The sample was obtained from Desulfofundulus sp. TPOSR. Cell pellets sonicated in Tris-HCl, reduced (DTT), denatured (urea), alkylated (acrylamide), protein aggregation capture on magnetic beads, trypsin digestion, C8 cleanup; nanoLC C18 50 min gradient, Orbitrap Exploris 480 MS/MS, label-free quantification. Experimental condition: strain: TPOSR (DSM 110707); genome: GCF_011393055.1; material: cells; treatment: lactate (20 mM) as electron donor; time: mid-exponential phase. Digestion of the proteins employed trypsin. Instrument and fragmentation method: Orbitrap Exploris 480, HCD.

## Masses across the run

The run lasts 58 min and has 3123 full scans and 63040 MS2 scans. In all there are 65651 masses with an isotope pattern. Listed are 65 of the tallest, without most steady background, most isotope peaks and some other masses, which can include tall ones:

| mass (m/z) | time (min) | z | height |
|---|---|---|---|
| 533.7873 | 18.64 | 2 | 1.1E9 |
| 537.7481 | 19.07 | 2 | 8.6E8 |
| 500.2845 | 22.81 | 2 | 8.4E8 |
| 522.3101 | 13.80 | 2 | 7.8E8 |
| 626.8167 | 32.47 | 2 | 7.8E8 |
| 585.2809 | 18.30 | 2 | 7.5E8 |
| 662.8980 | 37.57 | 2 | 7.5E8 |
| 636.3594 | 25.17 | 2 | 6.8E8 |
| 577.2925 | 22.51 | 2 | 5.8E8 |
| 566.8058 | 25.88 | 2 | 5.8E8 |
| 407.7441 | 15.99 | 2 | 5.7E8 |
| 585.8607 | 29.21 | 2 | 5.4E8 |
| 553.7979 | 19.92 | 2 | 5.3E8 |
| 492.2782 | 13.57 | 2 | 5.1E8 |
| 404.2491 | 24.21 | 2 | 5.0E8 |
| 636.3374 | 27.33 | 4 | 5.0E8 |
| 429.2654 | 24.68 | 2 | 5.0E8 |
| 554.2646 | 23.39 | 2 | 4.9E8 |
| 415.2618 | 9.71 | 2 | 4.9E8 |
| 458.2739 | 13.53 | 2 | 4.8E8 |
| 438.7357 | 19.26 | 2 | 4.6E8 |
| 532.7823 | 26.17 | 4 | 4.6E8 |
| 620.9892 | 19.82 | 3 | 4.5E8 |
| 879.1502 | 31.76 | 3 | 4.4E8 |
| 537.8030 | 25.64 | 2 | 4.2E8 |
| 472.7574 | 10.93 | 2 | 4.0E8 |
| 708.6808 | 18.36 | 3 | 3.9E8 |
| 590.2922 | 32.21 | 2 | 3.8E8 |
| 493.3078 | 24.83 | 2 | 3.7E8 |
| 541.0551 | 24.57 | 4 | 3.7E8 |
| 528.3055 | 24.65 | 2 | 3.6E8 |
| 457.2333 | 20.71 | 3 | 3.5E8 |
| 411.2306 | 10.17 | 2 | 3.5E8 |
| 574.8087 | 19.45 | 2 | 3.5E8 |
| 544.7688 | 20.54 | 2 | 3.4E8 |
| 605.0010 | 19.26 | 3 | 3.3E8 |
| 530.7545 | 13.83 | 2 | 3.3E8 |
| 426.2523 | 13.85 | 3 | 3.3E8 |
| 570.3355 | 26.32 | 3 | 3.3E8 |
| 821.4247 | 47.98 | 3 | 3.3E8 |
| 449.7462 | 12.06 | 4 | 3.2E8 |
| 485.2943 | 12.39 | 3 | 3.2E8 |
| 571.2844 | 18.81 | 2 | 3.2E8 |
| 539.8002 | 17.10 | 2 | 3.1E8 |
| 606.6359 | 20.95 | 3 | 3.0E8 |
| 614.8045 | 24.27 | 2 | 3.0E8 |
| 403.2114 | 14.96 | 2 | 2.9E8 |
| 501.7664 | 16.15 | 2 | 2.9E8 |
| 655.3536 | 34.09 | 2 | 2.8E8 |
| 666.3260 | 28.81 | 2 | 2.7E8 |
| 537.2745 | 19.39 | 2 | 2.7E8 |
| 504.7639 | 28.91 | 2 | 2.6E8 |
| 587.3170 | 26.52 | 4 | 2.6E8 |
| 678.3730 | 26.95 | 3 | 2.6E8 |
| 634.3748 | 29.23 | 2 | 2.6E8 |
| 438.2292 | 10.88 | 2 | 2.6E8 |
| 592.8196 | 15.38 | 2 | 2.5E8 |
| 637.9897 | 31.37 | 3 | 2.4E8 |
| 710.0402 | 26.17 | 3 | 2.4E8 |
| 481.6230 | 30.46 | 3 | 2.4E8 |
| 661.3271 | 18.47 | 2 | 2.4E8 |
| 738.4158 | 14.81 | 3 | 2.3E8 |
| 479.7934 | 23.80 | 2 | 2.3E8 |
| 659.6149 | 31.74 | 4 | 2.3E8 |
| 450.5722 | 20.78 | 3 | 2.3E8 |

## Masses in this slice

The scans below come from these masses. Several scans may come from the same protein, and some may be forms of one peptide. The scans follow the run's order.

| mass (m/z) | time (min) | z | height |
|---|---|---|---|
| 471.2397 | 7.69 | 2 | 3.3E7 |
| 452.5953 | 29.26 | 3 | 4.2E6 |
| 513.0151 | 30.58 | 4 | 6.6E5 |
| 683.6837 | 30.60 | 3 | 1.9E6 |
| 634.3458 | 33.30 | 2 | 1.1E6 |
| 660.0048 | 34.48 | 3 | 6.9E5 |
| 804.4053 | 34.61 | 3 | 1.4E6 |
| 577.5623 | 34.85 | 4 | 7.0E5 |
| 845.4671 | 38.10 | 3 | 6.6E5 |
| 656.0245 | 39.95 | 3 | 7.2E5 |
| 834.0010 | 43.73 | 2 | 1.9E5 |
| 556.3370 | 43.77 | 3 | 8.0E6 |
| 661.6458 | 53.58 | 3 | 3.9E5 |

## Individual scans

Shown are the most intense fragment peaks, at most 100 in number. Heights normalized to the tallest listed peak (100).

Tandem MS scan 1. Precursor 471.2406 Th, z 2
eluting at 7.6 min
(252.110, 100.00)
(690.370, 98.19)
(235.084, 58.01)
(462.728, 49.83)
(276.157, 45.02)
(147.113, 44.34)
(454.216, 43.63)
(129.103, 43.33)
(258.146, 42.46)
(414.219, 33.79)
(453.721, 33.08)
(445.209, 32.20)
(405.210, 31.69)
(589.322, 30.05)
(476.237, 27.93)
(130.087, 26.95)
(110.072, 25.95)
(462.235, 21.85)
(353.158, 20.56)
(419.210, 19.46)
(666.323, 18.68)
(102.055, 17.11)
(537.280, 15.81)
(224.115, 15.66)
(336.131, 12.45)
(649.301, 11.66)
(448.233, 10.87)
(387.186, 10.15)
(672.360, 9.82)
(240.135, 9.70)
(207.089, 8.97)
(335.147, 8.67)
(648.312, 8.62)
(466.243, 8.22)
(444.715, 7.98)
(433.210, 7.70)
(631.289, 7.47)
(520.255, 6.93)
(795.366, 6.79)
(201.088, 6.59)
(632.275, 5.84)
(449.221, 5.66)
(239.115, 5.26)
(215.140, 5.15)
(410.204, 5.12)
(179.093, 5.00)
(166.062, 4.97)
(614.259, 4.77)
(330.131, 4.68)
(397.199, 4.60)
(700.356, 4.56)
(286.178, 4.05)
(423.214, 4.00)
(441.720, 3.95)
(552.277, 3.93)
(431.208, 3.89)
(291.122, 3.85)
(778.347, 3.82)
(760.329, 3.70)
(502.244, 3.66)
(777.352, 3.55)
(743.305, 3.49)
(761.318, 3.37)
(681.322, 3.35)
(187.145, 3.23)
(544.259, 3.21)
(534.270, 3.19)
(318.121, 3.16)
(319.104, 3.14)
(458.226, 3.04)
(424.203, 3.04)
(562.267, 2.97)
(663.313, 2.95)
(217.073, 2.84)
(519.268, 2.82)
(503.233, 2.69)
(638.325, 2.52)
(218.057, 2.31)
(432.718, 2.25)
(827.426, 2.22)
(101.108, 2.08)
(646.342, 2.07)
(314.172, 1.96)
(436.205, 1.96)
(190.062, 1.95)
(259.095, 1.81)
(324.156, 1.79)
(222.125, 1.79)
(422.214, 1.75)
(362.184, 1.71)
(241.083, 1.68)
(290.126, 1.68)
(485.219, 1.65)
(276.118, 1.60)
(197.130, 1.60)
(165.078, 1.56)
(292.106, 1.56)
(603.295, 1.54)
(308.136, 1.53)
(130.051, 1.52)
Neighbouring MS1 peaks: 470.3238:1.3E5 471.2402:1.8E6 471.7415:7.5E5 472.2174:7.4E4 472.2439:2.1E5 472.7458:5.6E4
Interpreted peaks: 101.108 = immonium K, 102.055 = immonium E, 110.072 = immonium H, 129.103 = y1-H2O, 130.087 = y1-NH3, 147.113 = y1, 187.145 = int. TI-CO, 197.130 = int. TI-H2O, 201.088 = int. AE, 215.140 = int. TI, 224.115 = a2, 235.084 = b2-NH3, 239.115 = int. HT, 241.083 = int. EE-H2O, 252.110 = b2, 258.146 = y2-H2O, 259.095 = int. EE, 276.157 = y2, 286.178 = int. TIA, 314.172 = int. IAE, 330.131 = int. AEE, 335.147 = b3-H2O, 336.131 = b3-NH3, 353.158 = b3, 387.186 = y3-H2O, 405.210 = y7-H2O^2, 414.219 = y7^2, 448.233 = b4-H2O, 449.221 = b4-NH3, 458.226 = y4-H2O, 462.235 = precursor-H2O^2, 462.728 = precursor-NH3^2, 466.243 = b4, 476.237 = y4, 519.268 = b5-H2O, 520.255 = b5-NH3, 537.280 = b5, 589.322 = y5, 638.325 = a6, 648.312 = b6-H2O, 649.301 = b6-NH3, 666.323 = b6, 672.360 = y6-H2O, 690.370 = y6, 777.352 = b7-H2O, 778.347 = b7-NH3, 795.366 = b7, 827.426 = y7
Candidates:
  NHTIAEEK, confident, 99%

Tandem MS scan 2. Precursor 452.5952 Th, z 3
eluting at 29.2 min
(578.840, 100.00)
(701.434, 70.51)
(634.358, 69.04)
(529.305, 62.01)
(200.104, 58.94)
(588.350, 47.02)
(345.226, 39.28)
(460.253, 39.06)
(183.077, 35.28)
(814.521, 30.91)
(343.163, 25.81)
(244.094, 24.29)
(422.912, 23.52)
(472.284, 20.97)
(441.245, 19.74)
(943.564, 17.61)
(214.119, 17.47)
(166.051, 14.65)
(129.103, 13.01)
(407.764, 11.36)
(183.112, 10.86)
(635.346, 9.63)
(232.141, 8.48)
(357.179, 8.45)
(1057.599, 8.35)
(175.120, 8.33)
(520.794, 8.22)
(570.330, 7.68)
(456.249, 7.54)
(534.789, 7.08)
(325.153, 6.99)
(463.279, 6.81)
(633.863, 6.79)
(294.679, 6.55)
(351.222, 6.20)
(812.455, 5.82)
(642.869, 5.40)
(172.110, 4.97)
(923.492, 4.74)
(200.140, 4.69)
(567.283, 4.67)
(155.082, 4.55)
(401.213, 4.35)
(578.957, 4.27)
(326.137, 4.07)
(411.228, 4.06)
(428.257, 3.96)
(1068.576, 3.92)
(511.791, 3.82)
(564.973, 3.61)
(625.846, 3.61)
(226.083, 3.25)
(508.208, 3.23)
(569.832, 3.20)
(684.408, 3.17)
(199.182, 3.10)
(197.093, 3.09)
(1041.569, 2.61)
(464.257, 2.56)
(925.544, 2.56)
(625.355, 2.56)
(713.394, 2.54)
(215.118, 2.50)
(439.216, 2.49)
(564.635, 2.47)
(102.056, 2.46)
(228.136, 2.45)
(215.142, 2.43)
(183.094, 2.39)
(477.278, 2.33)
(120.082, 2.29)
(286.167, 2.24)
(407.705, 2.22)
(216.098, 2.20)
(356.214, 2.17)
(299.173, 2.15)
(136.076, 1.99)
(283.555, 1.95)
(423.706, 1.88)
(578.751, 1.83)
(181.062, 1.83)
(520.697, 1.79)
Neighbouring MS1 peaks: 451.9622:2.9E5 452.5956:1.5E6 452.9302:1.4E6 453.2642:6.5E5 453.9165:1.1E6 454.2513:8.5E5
Interpreted peaks: 102.056 = immonium E, 172.110 = a2, 175.120 = y1, 183.077 = b2-NH3, 200.104 = b2, 200.140 = int. QV-CO, 214.119 = int. VN, 215.118 = y2-NH3, 216.098 = int. NE-CO, 226.083 = int. NE-H2O, 228.136 = int. QV, 232.141 = y2, 244.094 = int. NE, 286.167 = y5-NH3^2, 294.679 = y5^2, 299.173 = b3, 325.153 = int. VNE-H2O, 343.163 = int. VNE, 345.226 = y3, 351.222 = y6^2, 357.179 = int. NEI, 407.764 = y7^2, 456.249 = int. VNEI, 460.253 = y4, 463.279 = y8-H2O^2, 472.284 = y8^2, 520.794 = y9-NH3^2, 529.305 = y9^2, 569.832 = y10-H2O^2, 578.840 = y10^2, 588.350 = y5, 633.863 = y11-H2O^2, 634.358 = y11-NH3^2, 642.869 = y11^2, 684.408 = y6-NH3, 701.434 = y6, 814.521 = y7, 925.544 = y8-H2O, 943.564 = y8, 1057.599 = y9
Candidates:
  AQVNEILKDIGR, confident, 99%

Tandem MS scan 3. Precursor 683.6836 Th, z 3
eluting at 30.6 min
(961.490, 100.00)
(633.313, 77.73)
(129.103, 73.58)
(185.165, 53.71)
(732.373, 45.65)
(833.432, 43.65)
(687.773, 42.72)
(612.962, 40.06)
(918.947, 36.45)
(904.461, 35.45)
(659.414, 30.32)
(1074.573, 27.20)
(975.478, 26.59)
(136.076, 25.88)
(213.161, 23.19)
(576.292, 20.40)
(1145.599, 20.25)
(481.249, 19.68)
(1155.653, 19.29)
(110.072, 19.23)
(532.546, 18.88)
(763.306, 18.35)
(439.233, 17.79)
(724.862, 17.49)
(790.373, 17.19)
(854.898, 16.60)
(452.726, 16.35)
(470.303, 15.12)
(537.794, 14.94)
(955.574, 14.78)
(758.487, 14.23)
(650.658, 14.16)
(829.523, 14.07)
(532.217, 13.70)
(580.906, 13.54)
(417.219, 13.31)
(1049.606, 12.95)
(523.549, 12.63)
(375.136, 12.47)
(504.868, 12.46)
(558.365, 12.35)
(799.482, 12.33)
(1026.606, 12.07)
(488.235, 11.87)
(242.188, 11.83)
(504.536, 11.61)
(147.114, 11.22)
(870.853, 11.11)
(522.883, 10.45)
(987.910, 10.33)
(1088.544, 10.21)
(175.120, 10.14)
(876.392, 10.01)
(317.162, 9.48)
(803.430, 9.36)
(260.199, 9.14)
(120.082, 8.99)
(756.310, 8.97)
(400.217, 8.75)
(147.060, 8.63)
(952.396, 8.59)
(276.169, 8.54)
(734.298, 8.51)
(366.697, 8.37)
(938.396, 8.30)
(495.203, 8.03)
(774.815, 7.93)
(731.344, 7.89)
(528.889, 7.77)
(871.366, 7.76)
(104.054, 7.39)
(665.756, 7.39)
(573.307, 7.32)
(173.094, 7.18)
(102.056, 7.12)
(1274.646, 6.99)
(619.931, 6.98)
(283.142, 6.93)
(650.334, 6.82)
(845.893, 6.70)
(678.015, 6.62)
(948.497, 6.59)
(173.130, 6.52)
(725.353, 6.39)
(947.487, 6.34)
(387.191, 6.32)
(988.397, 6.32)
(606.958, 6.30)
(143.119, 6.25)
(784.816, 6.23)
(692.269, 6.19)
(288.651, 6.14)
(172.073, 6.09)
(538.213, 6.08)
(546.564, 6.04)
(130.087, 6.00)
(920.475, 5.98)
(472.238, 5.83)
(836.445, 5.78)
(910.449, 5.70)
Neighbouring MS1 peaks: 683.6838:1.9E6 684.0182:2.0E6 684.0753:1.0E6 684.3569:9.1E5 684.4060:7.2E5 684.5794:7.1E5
Interpreted peaks: 102.056 = immonium E, 104.054 = immonium M, 110.072 = immonium H, 136.076 = immonium Y, 173.094 = int. AT, 175.120 = y1, 185.165 = a2, 213.161 = b2, 242.188 = int. LK, 276.169 = y2, 288.651 = y4^2, 317.162 = y5^2, 366.697 = y6^2, 375.136 = int. C(pam)EA, 417.219 = y7^2, 439.233 = y3, 452.726 = b7^2, 470.303 = b4, 472.238 = y9-H2O^2, 481.249 = y9^2, 488.235 = b8^2, 537.794 = y10^2, 573.307 = y11^2, 576.292 = y4, 633.313 = y5, 650.334 = b12-H2O^2, 650.658 = y17^3, 678.015 = precursor-NH3^3, 724.862 = y13^2, 732.373 = y6, 790.373 = y14^2, 833.432 = y7, 845.893 = y15-H2O^2, 854.898 = y15^2, 904.461 = y8, 910.449 = y16-NH3^2, 918.947 = y16^2, 961.490 = y9, 975.478 = b8, 1074.573 = y10, 1088.544 = b9, 1145.599 = y11, 1274.646 = y12
Candidates:
  VLKEMC(pam)EALGATVGHYTR, confident, 99%
Looks chimeric with: VIEAGVNLQVIGR [z=2] - 799.482 = y7, 955.574 = y9, 1026.606 = y10, 1155.653 = y11

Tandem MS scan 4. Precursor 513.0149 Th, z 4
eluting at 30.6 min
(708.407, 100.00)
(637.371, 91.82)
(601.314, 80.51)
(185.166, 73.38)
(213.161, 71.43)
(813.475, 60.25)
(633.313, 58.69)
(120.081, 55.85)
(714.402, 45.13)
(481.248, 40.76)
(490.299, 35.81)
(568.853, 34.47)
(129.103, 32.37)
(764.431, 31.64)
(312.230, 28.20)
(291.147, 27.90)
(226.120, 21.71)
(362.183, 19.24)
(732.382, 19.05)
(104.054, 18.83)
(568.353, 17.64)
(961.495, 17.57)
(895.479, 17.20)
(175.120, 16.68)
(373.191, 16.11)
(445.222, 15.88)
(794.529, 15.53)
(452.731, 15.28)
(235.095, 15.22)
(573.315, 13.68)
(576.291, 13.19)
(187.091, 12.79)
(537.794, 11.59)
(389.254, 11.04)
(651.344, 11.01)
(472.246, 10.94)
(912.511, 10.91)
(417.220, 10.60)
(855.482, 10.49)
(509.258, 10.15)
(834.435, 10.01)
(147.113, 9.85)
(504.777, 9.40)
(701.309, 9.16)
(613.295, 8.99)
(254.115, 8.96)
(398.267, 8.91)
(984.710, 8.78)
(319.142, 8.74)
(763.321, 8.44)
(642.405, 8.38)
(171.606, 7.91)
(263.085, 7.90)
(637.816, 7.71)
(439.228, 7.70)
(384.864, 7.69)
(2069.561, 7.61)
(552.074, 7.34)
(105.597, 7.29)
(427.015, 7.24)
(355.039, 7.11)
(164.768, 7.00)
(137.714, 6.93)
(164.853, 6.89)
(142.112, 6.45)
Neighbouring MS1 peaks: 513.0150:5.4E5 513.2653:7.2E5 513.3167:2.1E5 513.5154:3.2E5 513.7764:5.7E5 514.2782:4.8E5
The same neutral mass as scan 3, at another charge and at about the same time. Recurring here: that scan's y4, y5, y6, y7^2, y9, y9^2, y10^2 and y11^2.
Interpreted peaks: 104.054 = immonium M, 175.120 = y1, 185.166 = a2, 213.161 = b2, 417.220 = y7^2, 439.228 = y3, 452.731 = y8^2, 472.246 = y9-H2O^2, 481.248 = y9^2, 537.794 = y10^2, 573.315 = y11^2, 576.291 = y4, 633.313 = y5, 637.816 = y12^2, 732.382 = y6, 961.495 = y9
Candidates:
  VLKEMC(pam)EALGATVGHYTR, confident, 99%

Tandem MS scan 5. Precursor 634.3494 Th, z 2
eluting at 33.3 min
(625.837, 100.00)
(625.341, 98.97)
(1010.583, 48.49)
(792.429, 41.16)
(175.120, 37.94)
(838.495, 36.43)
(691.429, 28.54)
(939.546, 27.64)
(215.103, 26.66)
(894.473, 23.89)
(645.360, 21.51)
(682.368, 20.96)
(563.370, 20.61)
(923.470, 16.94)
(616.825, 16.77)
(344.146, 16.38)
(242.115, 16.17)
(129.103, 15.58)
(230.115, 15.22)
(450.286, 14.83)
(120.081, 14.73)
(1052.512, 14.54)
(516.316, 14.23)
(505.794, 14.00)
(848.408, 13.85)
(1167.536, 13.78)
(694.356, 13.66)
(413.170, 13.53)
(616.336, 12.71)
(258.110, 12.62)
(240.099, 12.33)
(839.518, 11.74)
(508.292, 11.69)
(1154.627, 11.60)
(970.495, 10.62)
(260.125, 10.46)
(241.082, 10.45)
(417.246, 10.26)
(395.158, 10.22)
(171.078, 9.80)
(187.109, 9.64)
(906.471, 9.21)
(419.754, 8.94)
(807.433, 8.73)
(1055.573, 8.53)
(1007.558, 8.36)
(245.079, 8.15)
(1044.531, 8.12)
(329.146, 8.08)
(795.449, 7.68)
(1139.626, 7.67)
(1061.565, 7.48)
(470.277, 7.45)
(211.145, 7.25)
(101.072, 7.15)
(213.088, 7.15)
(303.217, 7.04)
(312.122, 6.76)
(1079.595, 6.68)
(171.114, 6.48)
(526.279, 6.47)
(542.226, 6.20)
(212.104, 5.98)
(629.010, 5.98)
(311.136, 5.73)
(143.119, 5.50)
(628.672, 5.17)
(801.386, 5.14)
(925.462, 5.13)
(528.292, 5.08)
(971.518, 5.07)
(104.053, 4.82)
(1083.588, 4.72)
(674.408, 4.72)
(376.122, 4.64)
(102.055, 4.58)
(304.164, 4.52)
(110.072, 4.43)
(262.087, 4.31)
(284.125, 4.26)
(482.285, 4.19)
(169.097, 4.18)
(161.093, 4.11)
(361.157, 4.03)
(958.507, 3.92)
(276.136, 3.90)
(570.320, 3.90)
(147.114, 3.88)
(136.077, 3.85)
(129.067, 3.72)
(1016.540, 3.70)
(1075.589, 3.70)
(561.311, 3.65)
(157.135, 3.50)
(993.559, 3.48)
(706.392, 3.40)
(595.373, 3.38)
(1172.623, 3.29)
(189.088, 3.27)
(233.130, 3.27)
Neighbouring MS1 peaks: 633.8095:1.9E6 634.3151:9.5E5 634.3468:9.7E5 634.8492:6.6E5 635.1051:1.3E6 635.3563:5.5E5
Interpreted peaks: 101.072 = a1, 102.055 = immonium E, 120.081 = immonium F, 175.120 = y1, 230.115 = a2, 240.099 = b2-H2O, 241.082 = b2-NH3, 258.110 = b2, 276.136 = int. FQ, 303.217 = y2, 311.136 = b3-H2O, 312.122 = b3-NH3, 329.146 = b3, 413.170 = b4-NH3, 419.754 = y6^2, 450.286 = y3, 470.277 = y7^2, 505.794 = y8^2, 561.311 = y9-H2O^2, 563.370 = y4, 570.320 = y9^2, 625.341 = precursor-H2O^2, 625.837 = precursor-NH3^2, 674.408 = y5-NH3, 691.429 = y5, 801.386 = b7-NH3, 838.495 = y6, 939.546 = y7, 993.559 = y8-NH3, 1010.583 = y8, 1139.626 = y9
Candidates:
  QEATFQLFKR, confident, 99%

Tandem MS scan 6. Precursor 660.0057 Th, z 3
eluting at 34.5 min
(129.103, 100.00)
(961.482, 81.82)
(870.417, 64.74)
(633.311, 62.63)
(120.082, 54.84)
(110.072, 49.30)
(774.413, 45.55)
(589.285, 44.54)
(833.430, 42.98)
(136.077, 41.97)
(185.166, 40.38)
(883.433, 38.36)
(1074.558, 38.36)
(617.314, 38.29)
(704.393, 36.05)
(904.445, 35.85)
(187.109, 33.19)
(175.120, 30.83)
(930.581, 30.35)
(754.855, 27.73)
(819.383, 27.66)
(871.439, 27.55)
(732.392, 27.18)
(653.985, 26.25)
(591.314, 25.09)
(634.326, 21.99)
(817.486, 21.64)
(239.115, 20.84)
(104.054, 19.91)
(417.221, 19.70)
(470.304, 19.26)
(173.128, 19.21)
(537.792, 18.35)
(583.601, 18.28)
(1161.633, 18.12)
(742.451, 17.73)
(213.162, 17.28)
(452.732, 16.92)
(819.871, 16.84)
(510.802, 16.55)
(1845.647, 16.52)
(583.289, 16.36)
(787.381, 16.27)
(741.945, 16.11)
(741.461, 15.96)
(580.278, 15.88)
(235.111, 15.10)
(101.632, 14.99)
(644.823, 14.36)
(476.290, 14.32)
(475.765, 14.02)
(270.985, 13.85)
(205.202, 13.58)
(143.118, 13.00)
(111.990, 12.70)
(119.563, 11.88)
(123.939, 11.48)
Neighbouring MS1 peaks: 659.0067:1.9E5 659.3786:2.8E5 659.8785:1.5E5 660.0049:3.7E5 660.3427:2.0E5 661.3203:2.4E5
Relative to scan 3, the neutral mass is about 71.03 Da lighter. The peaks in common include scan 3's b4, y1, y5, y7, y7^2, y9, y10 and y10^2. Moved by the same mass, divided by the ion's charge: scan 3's b8 to 904.445, y14^2 to 754.855, y15^2 to 819.383, y16^2 to 883.433.
Interpreted peaks: 104.054 = immonium M, 110.072 = immonium H, 136.077 = immonium Y, 175.120 = y1, 185.166 = a2, 213.162 = b2, 417.221 = y7^2, 452.732 = y8^2, 470.304 = b4, 537.792 = y10^2, 589.285 = y16^3, 633.311 = y5, 653.985 = precursor-H2O^3, 732.392 = y6, 754.855 = y14^2, 819.383 = y15^2, 833.430 = y7, 883.433 = y16^2, 904.445 = b8, 961.482 = y9, 1074.558 = y10
Candidates:
  VLKEMCEALGATVGHYTR, confident, 99%

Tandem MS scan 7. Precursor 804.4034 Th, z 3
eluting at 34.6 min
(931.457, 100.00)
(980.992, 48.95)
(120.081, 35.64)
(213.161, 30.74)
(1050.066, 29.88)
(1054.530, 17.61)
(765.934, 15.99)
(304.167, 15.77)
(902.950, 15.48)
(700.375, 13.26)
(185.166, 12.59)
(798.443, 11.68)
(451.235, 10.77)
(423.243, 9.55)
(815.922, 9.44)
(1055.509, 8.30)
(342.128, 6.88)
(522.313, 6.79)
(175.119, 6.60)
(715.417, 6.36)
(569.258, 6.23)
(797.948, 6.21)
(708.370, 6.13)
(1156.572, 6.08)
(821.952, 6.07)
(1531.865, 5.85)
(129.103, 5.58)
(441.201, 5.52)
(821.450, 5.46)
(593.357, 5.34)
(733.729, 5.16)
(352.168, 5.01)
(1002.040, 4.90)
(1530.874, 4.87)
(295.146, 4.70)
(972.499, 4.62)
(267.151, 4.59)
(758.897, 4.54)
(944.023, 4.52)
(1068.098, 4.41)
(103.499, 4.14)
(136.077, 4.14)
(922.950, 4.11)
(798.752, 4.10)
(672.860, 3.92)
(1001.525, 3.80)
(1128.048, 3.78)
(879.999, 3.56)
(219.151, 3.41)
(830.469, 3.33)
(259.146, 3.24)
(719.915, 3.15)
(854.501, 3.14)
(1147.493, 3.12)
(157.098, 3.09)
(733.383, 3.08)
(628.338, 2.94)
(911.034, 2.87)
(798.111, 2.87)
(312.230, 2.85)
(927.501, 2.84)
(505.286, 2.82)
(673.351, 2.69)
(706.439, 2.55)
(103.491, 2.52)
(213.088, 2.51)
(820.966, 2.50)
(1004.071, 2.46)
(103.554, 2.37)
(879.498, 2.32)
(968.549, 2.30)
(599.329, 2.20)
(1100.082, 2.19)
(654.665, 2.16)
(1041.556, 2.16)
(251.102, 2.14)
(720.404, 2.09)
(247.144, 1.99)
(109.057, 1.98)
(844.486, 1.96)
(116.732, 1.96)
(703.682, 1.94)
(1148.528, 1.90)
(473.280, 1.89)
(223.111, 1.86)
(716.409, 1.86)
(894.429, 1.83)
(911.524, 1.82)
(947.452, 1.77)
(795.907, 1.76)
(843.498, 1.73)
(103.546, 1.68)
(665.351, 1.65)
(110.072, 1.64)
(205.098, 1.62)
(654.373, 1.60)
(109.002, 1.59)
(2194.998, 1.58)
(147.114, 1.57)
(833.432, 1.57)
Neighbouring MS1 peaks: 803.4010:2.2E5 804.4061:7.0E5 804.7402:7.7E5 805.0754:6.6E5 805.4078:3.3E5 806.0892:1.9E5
Interpreted peaks: 120.081 = immonium F, 129.103 = a2, 157.098 = b2, 175.119 = y1, 205.098 = int. GF, 213.088 = int. PD, 219.151 = int. FV-CO, 247.144 = int. FV, 267.151 = int. FF-CO, 295.146 = int. FF, 304.167 = b3, 352.168 = int. GFF, 423.243 = a4, 451.235 = b4, 473.280 = y4, 599.329 = y10^2, 672.860 = y11^2, 708.370 = y12^2, 715.417 = y6, 758.897 = y13^2, 815.922 = y14^2, 894.429 = y15-NH3^2, 902.950 = y15^2, 922.950 = y16-NH3^2, 927.501 = y8, 931.457 = y16^2, 980.992 = y17^2, 1054.530 = y18^2, 1128.048 = y19^2, 1156.572 = y20^2
Candidates:
  VGFFVGC(pam)NTAFNRPDLEQAVR, confident, 99%

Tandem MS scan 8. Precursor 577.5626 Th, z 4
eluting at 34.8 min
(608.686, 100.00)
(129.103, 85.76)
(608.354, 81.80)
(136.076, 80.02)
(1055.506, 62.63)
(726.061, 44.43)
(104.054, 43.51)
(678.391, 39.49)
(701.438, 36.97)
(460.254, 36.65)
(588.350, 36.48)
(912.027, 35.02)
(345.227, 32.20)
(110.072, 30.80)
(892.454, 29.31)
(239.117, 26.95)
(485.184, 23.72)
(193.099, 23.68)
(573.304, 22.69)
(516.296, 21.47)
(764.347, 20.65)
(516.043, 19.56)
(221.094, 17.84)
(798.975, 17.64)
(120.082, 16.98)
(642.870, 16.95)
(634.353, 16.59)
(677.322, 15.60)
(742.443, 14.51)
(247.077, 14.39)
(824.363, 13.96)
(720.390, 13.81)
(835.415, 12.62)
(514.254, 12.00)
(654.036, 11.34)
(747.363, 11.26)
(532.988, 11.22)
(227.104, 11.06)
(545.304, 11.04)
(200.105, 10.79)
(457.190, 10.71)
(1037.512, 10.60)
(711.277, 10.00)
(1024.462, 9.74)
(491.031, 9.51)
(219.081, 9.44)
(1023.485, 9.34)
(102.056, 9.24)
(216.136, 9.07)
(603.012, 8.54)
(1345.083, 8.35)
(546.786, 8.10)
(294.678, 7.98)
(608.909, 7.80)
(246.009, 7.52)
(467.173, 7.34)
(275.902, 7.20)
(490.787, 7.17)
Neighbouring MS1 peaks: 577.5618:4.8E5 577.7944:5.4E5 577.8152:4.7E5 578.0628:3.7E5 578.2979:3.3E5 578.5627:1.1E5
Against scan 2, this peptide measures about 951.46 Da heavier. Recurring here: that scan's y3, y4, y5, y5^2, y6 and y11^2.
Interpreted peaks: 102.056 = immonium E, 104.054 = immonium M, 110.072 = immonium H, 200.105 = int. AQ, 219.081 = a2, 227.104 = int. PE, 239.117 = int. TH, 247.077 = b2, 294.678 = y5^2, 345.227 = y3, 457.190 = a4, 460.254 = y4, 467.173 = b4-H2O, 485.184 = b4, 516.043 = y18^4, 516.296 = y18^4 13C, 532.988 = y14^3, 573.304 = precursor-NH3^4, 588.350 = y5, 608.354 = y16^3, 608.686 = y16^3 13C, 634.353 = y11-NH3^2, 642.870 = y11^2, 654.036 = y17^3, 678.391 = y12^2, 701.438 = y6, 711.277 = b6, 726.061 = y19^3, 742.443 = y13^2, 747.363 = b13^2, 798.975 = y14^2, 824.363 = b7, 912.027 = y16^2, 1023.485 = b9
Candidates:
  MDTHPEIKAQVNEILKDIGR, confident, 99%

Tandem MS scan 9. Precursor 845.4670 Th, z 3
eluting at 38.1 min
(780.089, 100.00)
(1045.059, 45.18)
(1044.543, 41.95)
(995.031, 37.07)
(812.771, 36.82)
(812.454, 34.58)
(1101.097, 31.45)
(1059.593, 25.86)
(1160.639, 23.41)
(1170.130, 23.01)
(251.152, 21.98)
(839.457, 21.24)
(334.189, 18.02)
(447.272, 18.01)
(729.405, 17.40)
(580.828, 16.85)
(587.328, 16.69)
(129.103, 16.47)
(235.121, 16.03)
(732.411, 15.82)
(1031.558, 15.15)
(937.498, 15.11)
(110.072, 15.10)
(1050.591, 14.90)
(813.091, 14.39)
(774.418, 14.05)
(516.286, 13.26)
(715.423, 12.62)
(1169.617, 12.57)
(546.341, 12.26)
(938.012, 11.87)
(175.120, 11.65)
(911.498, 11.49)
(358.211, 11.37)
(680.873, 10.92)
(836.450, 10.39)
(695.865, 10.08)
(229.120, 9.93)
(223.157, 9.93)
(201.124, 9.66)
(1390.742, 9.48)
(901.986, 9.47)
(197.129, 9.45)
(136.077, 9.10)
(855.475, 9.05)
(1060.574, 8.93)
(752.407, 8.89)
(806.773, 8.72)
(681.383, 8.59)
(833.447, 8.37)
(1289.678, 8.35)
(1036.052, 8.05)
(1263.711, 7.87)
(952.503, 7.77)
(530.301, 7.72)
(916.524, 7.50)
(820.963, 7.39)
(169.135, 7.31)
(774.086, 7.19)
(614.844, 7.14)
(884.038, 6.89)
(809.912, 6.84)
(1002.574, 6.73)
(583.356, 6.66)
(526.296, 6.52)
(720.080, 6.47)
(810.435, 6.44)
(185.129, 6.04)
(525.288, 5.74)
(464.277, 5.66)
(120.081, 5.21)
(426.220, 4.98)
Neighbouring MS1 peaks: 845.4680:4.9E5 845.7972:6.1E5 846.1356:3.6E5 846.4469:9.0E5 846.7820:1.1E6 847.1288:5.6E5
Interpreted peaks: 110.072 = immonium H, 169.135 = a2, 175.120 = y1, 185.129 = int. AI, 197.129 = b2, 201.124 = int. SL, 223.157 = int. HL-CO, 229.120 = int. DL, 235.121 = int. PH, 251.152 = int. HL, 334.189 = b3, 358.211 = y6^2, 447.272 = b4, 516.286 = y4, 530.301 = y10^2, 546.341 = b5, 580.828 = y11^2, 587.328 = y5, 695.865 = y13^2, 715.423 = y6, 732.411 = b7, 752.407 = y14^2, 780.089 = y22^3, 809.912 = y15^2, 836.450 = y16-H2O^2, 839.457 = precursor-H2O^3, 901.986 = y17^2, 916.524 = b9, 937.498 = y18^2, 995.031 = y19^2, 1002.574 = y9, 1031.558 = b10, 1036.052 = y20-NH3^2, 1044.543 = y20^2, 1059.593 = y10, 1101.097 = y21^2, 1160.639 = y11, 1169.617 = y22^2, 1289.678 = y12, 1390.742 = y13
Candidates:
  VPHLVDAIADLTETGSSLKANNLR, fairly confident, 90%

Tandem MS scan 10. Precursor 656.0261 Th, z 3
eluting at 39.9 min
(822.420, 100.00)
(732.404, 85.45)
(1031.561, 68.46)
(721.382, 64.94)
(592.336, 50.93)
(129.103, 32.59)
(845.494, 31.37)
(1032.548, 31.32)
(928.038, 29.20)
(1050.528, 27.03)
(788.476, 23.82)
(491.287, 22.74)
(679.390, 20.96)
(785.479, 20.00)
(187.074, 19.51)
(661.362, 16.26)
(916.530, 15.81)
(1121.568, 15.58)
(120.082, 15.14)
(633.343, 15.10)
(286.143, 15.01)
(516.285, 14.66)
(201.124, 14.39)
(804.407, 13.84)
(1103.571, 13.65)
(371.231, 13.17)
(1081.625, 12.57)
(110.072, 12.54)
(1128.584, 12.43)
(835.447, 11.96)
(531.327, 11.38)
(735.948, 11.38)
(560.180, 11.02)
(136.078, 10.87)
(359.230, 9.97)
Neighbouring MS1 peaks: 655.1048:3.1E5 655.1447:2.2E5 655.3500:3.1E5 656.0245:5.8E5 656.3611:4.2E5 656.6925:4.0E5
Compared with scan 9, this peptide measures about 568.32 Da lighter. Recurring here: scan 9's b7, b9 and b10. Moved by the same mass: that scan's y13 to 822.420 (y8 here).
Interpreted peaks: 110.072 = immonium H, 129.103 = y1-H2O, 187.074 = int. DA, 201.124 = int. SL, 286.143 = int. VDA, 491.287 = y5, 516.285 = b10^2, 592.336 = y6, 633.343 = int. PHLVDA, 661.362 = b6, 721.382 = y7, 732.404 = b7, 804.407 = y8-H2O, 822.420 = y8, 845.494 = b8, 916.530 = b9, 1031.561 = b10, 1050.528 = y10, 1103.571 = y11-H2O, 1121.568 = y11
Candidates:
  VPHLVDAIADLTETGSSLK, confident, 99%

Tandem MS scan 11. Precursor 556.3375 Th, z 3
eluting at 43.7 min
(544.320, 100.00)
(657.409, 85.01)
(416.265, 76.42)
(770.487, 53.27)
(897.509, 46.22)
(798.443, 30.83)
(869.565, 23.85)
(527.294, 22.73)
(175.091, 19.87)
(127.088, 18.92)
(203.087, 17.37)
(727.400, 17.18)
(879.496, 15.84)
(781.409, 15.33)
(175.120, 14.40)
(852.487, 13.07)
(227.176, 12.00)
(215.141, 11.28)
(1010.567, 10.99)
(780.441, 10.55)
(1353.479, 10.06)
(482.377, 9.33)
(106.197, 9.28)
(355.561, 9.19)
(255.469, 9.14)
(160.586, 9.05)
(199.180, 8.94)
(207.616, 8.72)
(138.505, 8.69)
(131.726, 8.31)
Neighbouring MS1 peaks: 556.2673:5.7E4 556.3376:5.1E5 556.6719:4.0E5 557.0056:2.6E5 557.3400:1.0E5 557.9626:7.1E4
Interpreted peaks: 175.120 = y1, 199.180 = int. LL-CO, 227.176 = int. LL, 416.265 = y4, 527.294 = y5-NH3, 544.320 = y5, 657.409 = y6, 727.400 = b6, 770.487 = y7, 780.441 = b7-H2O, 781.409 = b7-NH3, 798.443 = b7, 869.565 = y8, 879.496 = b8-H2O, 897.509 = b8
Candidates:
  EKLENLAVLLQGALR, confident, 99%

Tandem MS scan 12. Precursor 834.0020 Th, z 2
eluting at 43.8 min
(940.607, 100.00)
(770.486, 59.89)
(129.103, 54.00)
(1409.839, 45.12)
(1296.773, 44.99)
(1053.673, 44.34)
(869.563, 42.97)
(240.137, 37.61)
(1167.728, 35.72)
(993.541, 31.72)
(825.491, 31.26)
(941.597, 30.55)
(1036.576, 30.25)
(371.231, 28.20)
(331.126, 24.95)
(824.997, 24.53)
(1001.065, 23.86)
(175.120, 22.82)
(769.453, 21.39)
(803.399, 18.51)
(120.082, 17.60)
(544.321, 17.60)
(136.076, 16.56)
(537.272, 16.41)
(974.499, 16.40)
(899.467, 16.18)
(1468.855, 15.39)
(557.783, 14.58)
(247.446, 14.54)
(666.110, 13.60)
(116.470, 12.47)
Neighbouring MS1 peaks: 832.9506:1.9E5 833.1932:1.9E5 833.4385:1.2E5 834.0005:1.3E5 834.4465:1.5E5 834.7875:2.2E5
The same neutral mass as scan 11, in a different charge state and at about the same time. The peaks in common include that scan's y1, y5, y7 and y8.
Interpreted peaks: 175.120 = y1, 240.137 = b2-H2O, 371.231 = b3, 544.321 = y5, 770.486 = y7, 824.997 = precursor-H2O^2, 825.491 = precursor-NH3^2, 869.563 = y8, 940.607 = y9, 1053.673 = y10, 1167.728 = y11, 1296.773 = y12, 1409.839 = y13
Candidates:
  EKLENLAVLLQGALR, confident, 99%

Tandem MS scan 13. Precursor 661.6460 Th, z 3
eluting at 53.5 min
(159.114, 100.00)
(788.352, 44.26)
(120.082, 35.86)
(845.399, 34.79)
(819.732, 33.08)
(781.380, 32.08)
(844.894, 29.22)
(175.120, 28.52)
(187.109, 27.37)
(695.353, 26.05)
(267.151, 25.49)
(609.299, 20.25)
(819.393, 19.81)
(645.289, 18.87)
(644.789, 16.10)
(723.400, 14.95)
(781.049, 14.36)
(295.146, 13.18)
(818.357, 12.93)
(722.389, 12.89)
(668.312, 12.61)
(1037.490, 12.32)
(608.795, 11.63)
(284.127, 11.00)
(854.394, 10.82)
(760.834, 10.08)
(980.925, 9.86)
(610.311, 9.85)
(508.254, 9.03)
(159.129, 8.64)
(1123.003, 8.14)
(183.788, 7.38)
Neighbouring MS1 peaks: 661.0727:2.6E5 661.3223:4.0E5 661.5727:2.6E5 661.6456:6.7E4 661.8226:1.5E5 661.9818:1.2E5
Interpreted peaks: -
Candidates: none found

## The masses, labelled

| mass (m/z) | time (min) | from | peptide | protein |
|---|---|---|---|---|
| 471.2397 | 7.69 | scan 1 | NHTIAEEK | Heterodisulfide reductase subunit B (A0A1M6DMQ0) |
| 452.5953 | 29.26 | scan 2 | AQVNEILKDIGR | Heterodisulfide reductase subunit B (A0A1M6DMQ0) |
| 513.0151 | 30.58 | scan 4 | VLKEMC(pam)EALGATVGHYTR | Heterodisulfide reductase subunit B (A0A1M6DMQ0) |
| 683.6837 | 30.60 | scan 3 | VLKEMC(pam)EALGATVGHYTR | Heterodisulfide reductase subunit B (A0A1M6DMQ0) |
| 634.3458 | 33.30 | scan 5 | QEATFQLFKR | hisG |
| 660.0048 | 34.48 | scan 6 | VLKEMCEALGATVGHYTR | Heterodisulfide reductase subunit B (A0A1M6DMQ0) |
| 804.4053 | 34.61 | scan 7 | VGFFVGC(pam)NTAFNRPDLEQAVR | Heterodisulfide reductase subunit B (A0A1M6DMQ0) |
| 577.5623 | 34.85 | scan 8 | MDTHPEIKAQVNEILKDIGR | Heterodisulfide reductase subunit B (A0A1M6DMQ0) |
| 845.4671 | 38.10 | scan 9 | VPHLVDAIADLTETGSSLKANNLR | hisG |
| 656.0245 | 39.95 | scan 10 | VPHLVDAIADLTETGSSLK | hisG |
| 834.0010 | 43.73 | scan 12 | EKLENLAVLLQGALR | hisG |
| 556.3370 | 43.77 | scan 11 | EKLENLAVLLQGALR | hisG |
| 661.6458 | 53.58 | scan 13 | unassigned | - |

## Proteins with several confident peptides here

- Scans 1, 2, 3, 4, 6, 7 and 8: 5 peptides of Heterodisulfide reductase subunit B (SAMN02745219_00973, A0A1M6DMQ0, Desulfofundulus thermosubterraneus). These scans cover residues 3-23, 63-70, 92-111 and 175-192 of its 296 residues.
- Scans 5, 9, 10, 11 and 12: 4 peptides of ATP phosphoribosyltransferase (hisG, A0A6N7ITV0, Desulfofundulus thermobenzoicus). These scans cover residues 13-22, 150-173 and 199-213 of its 289 residues.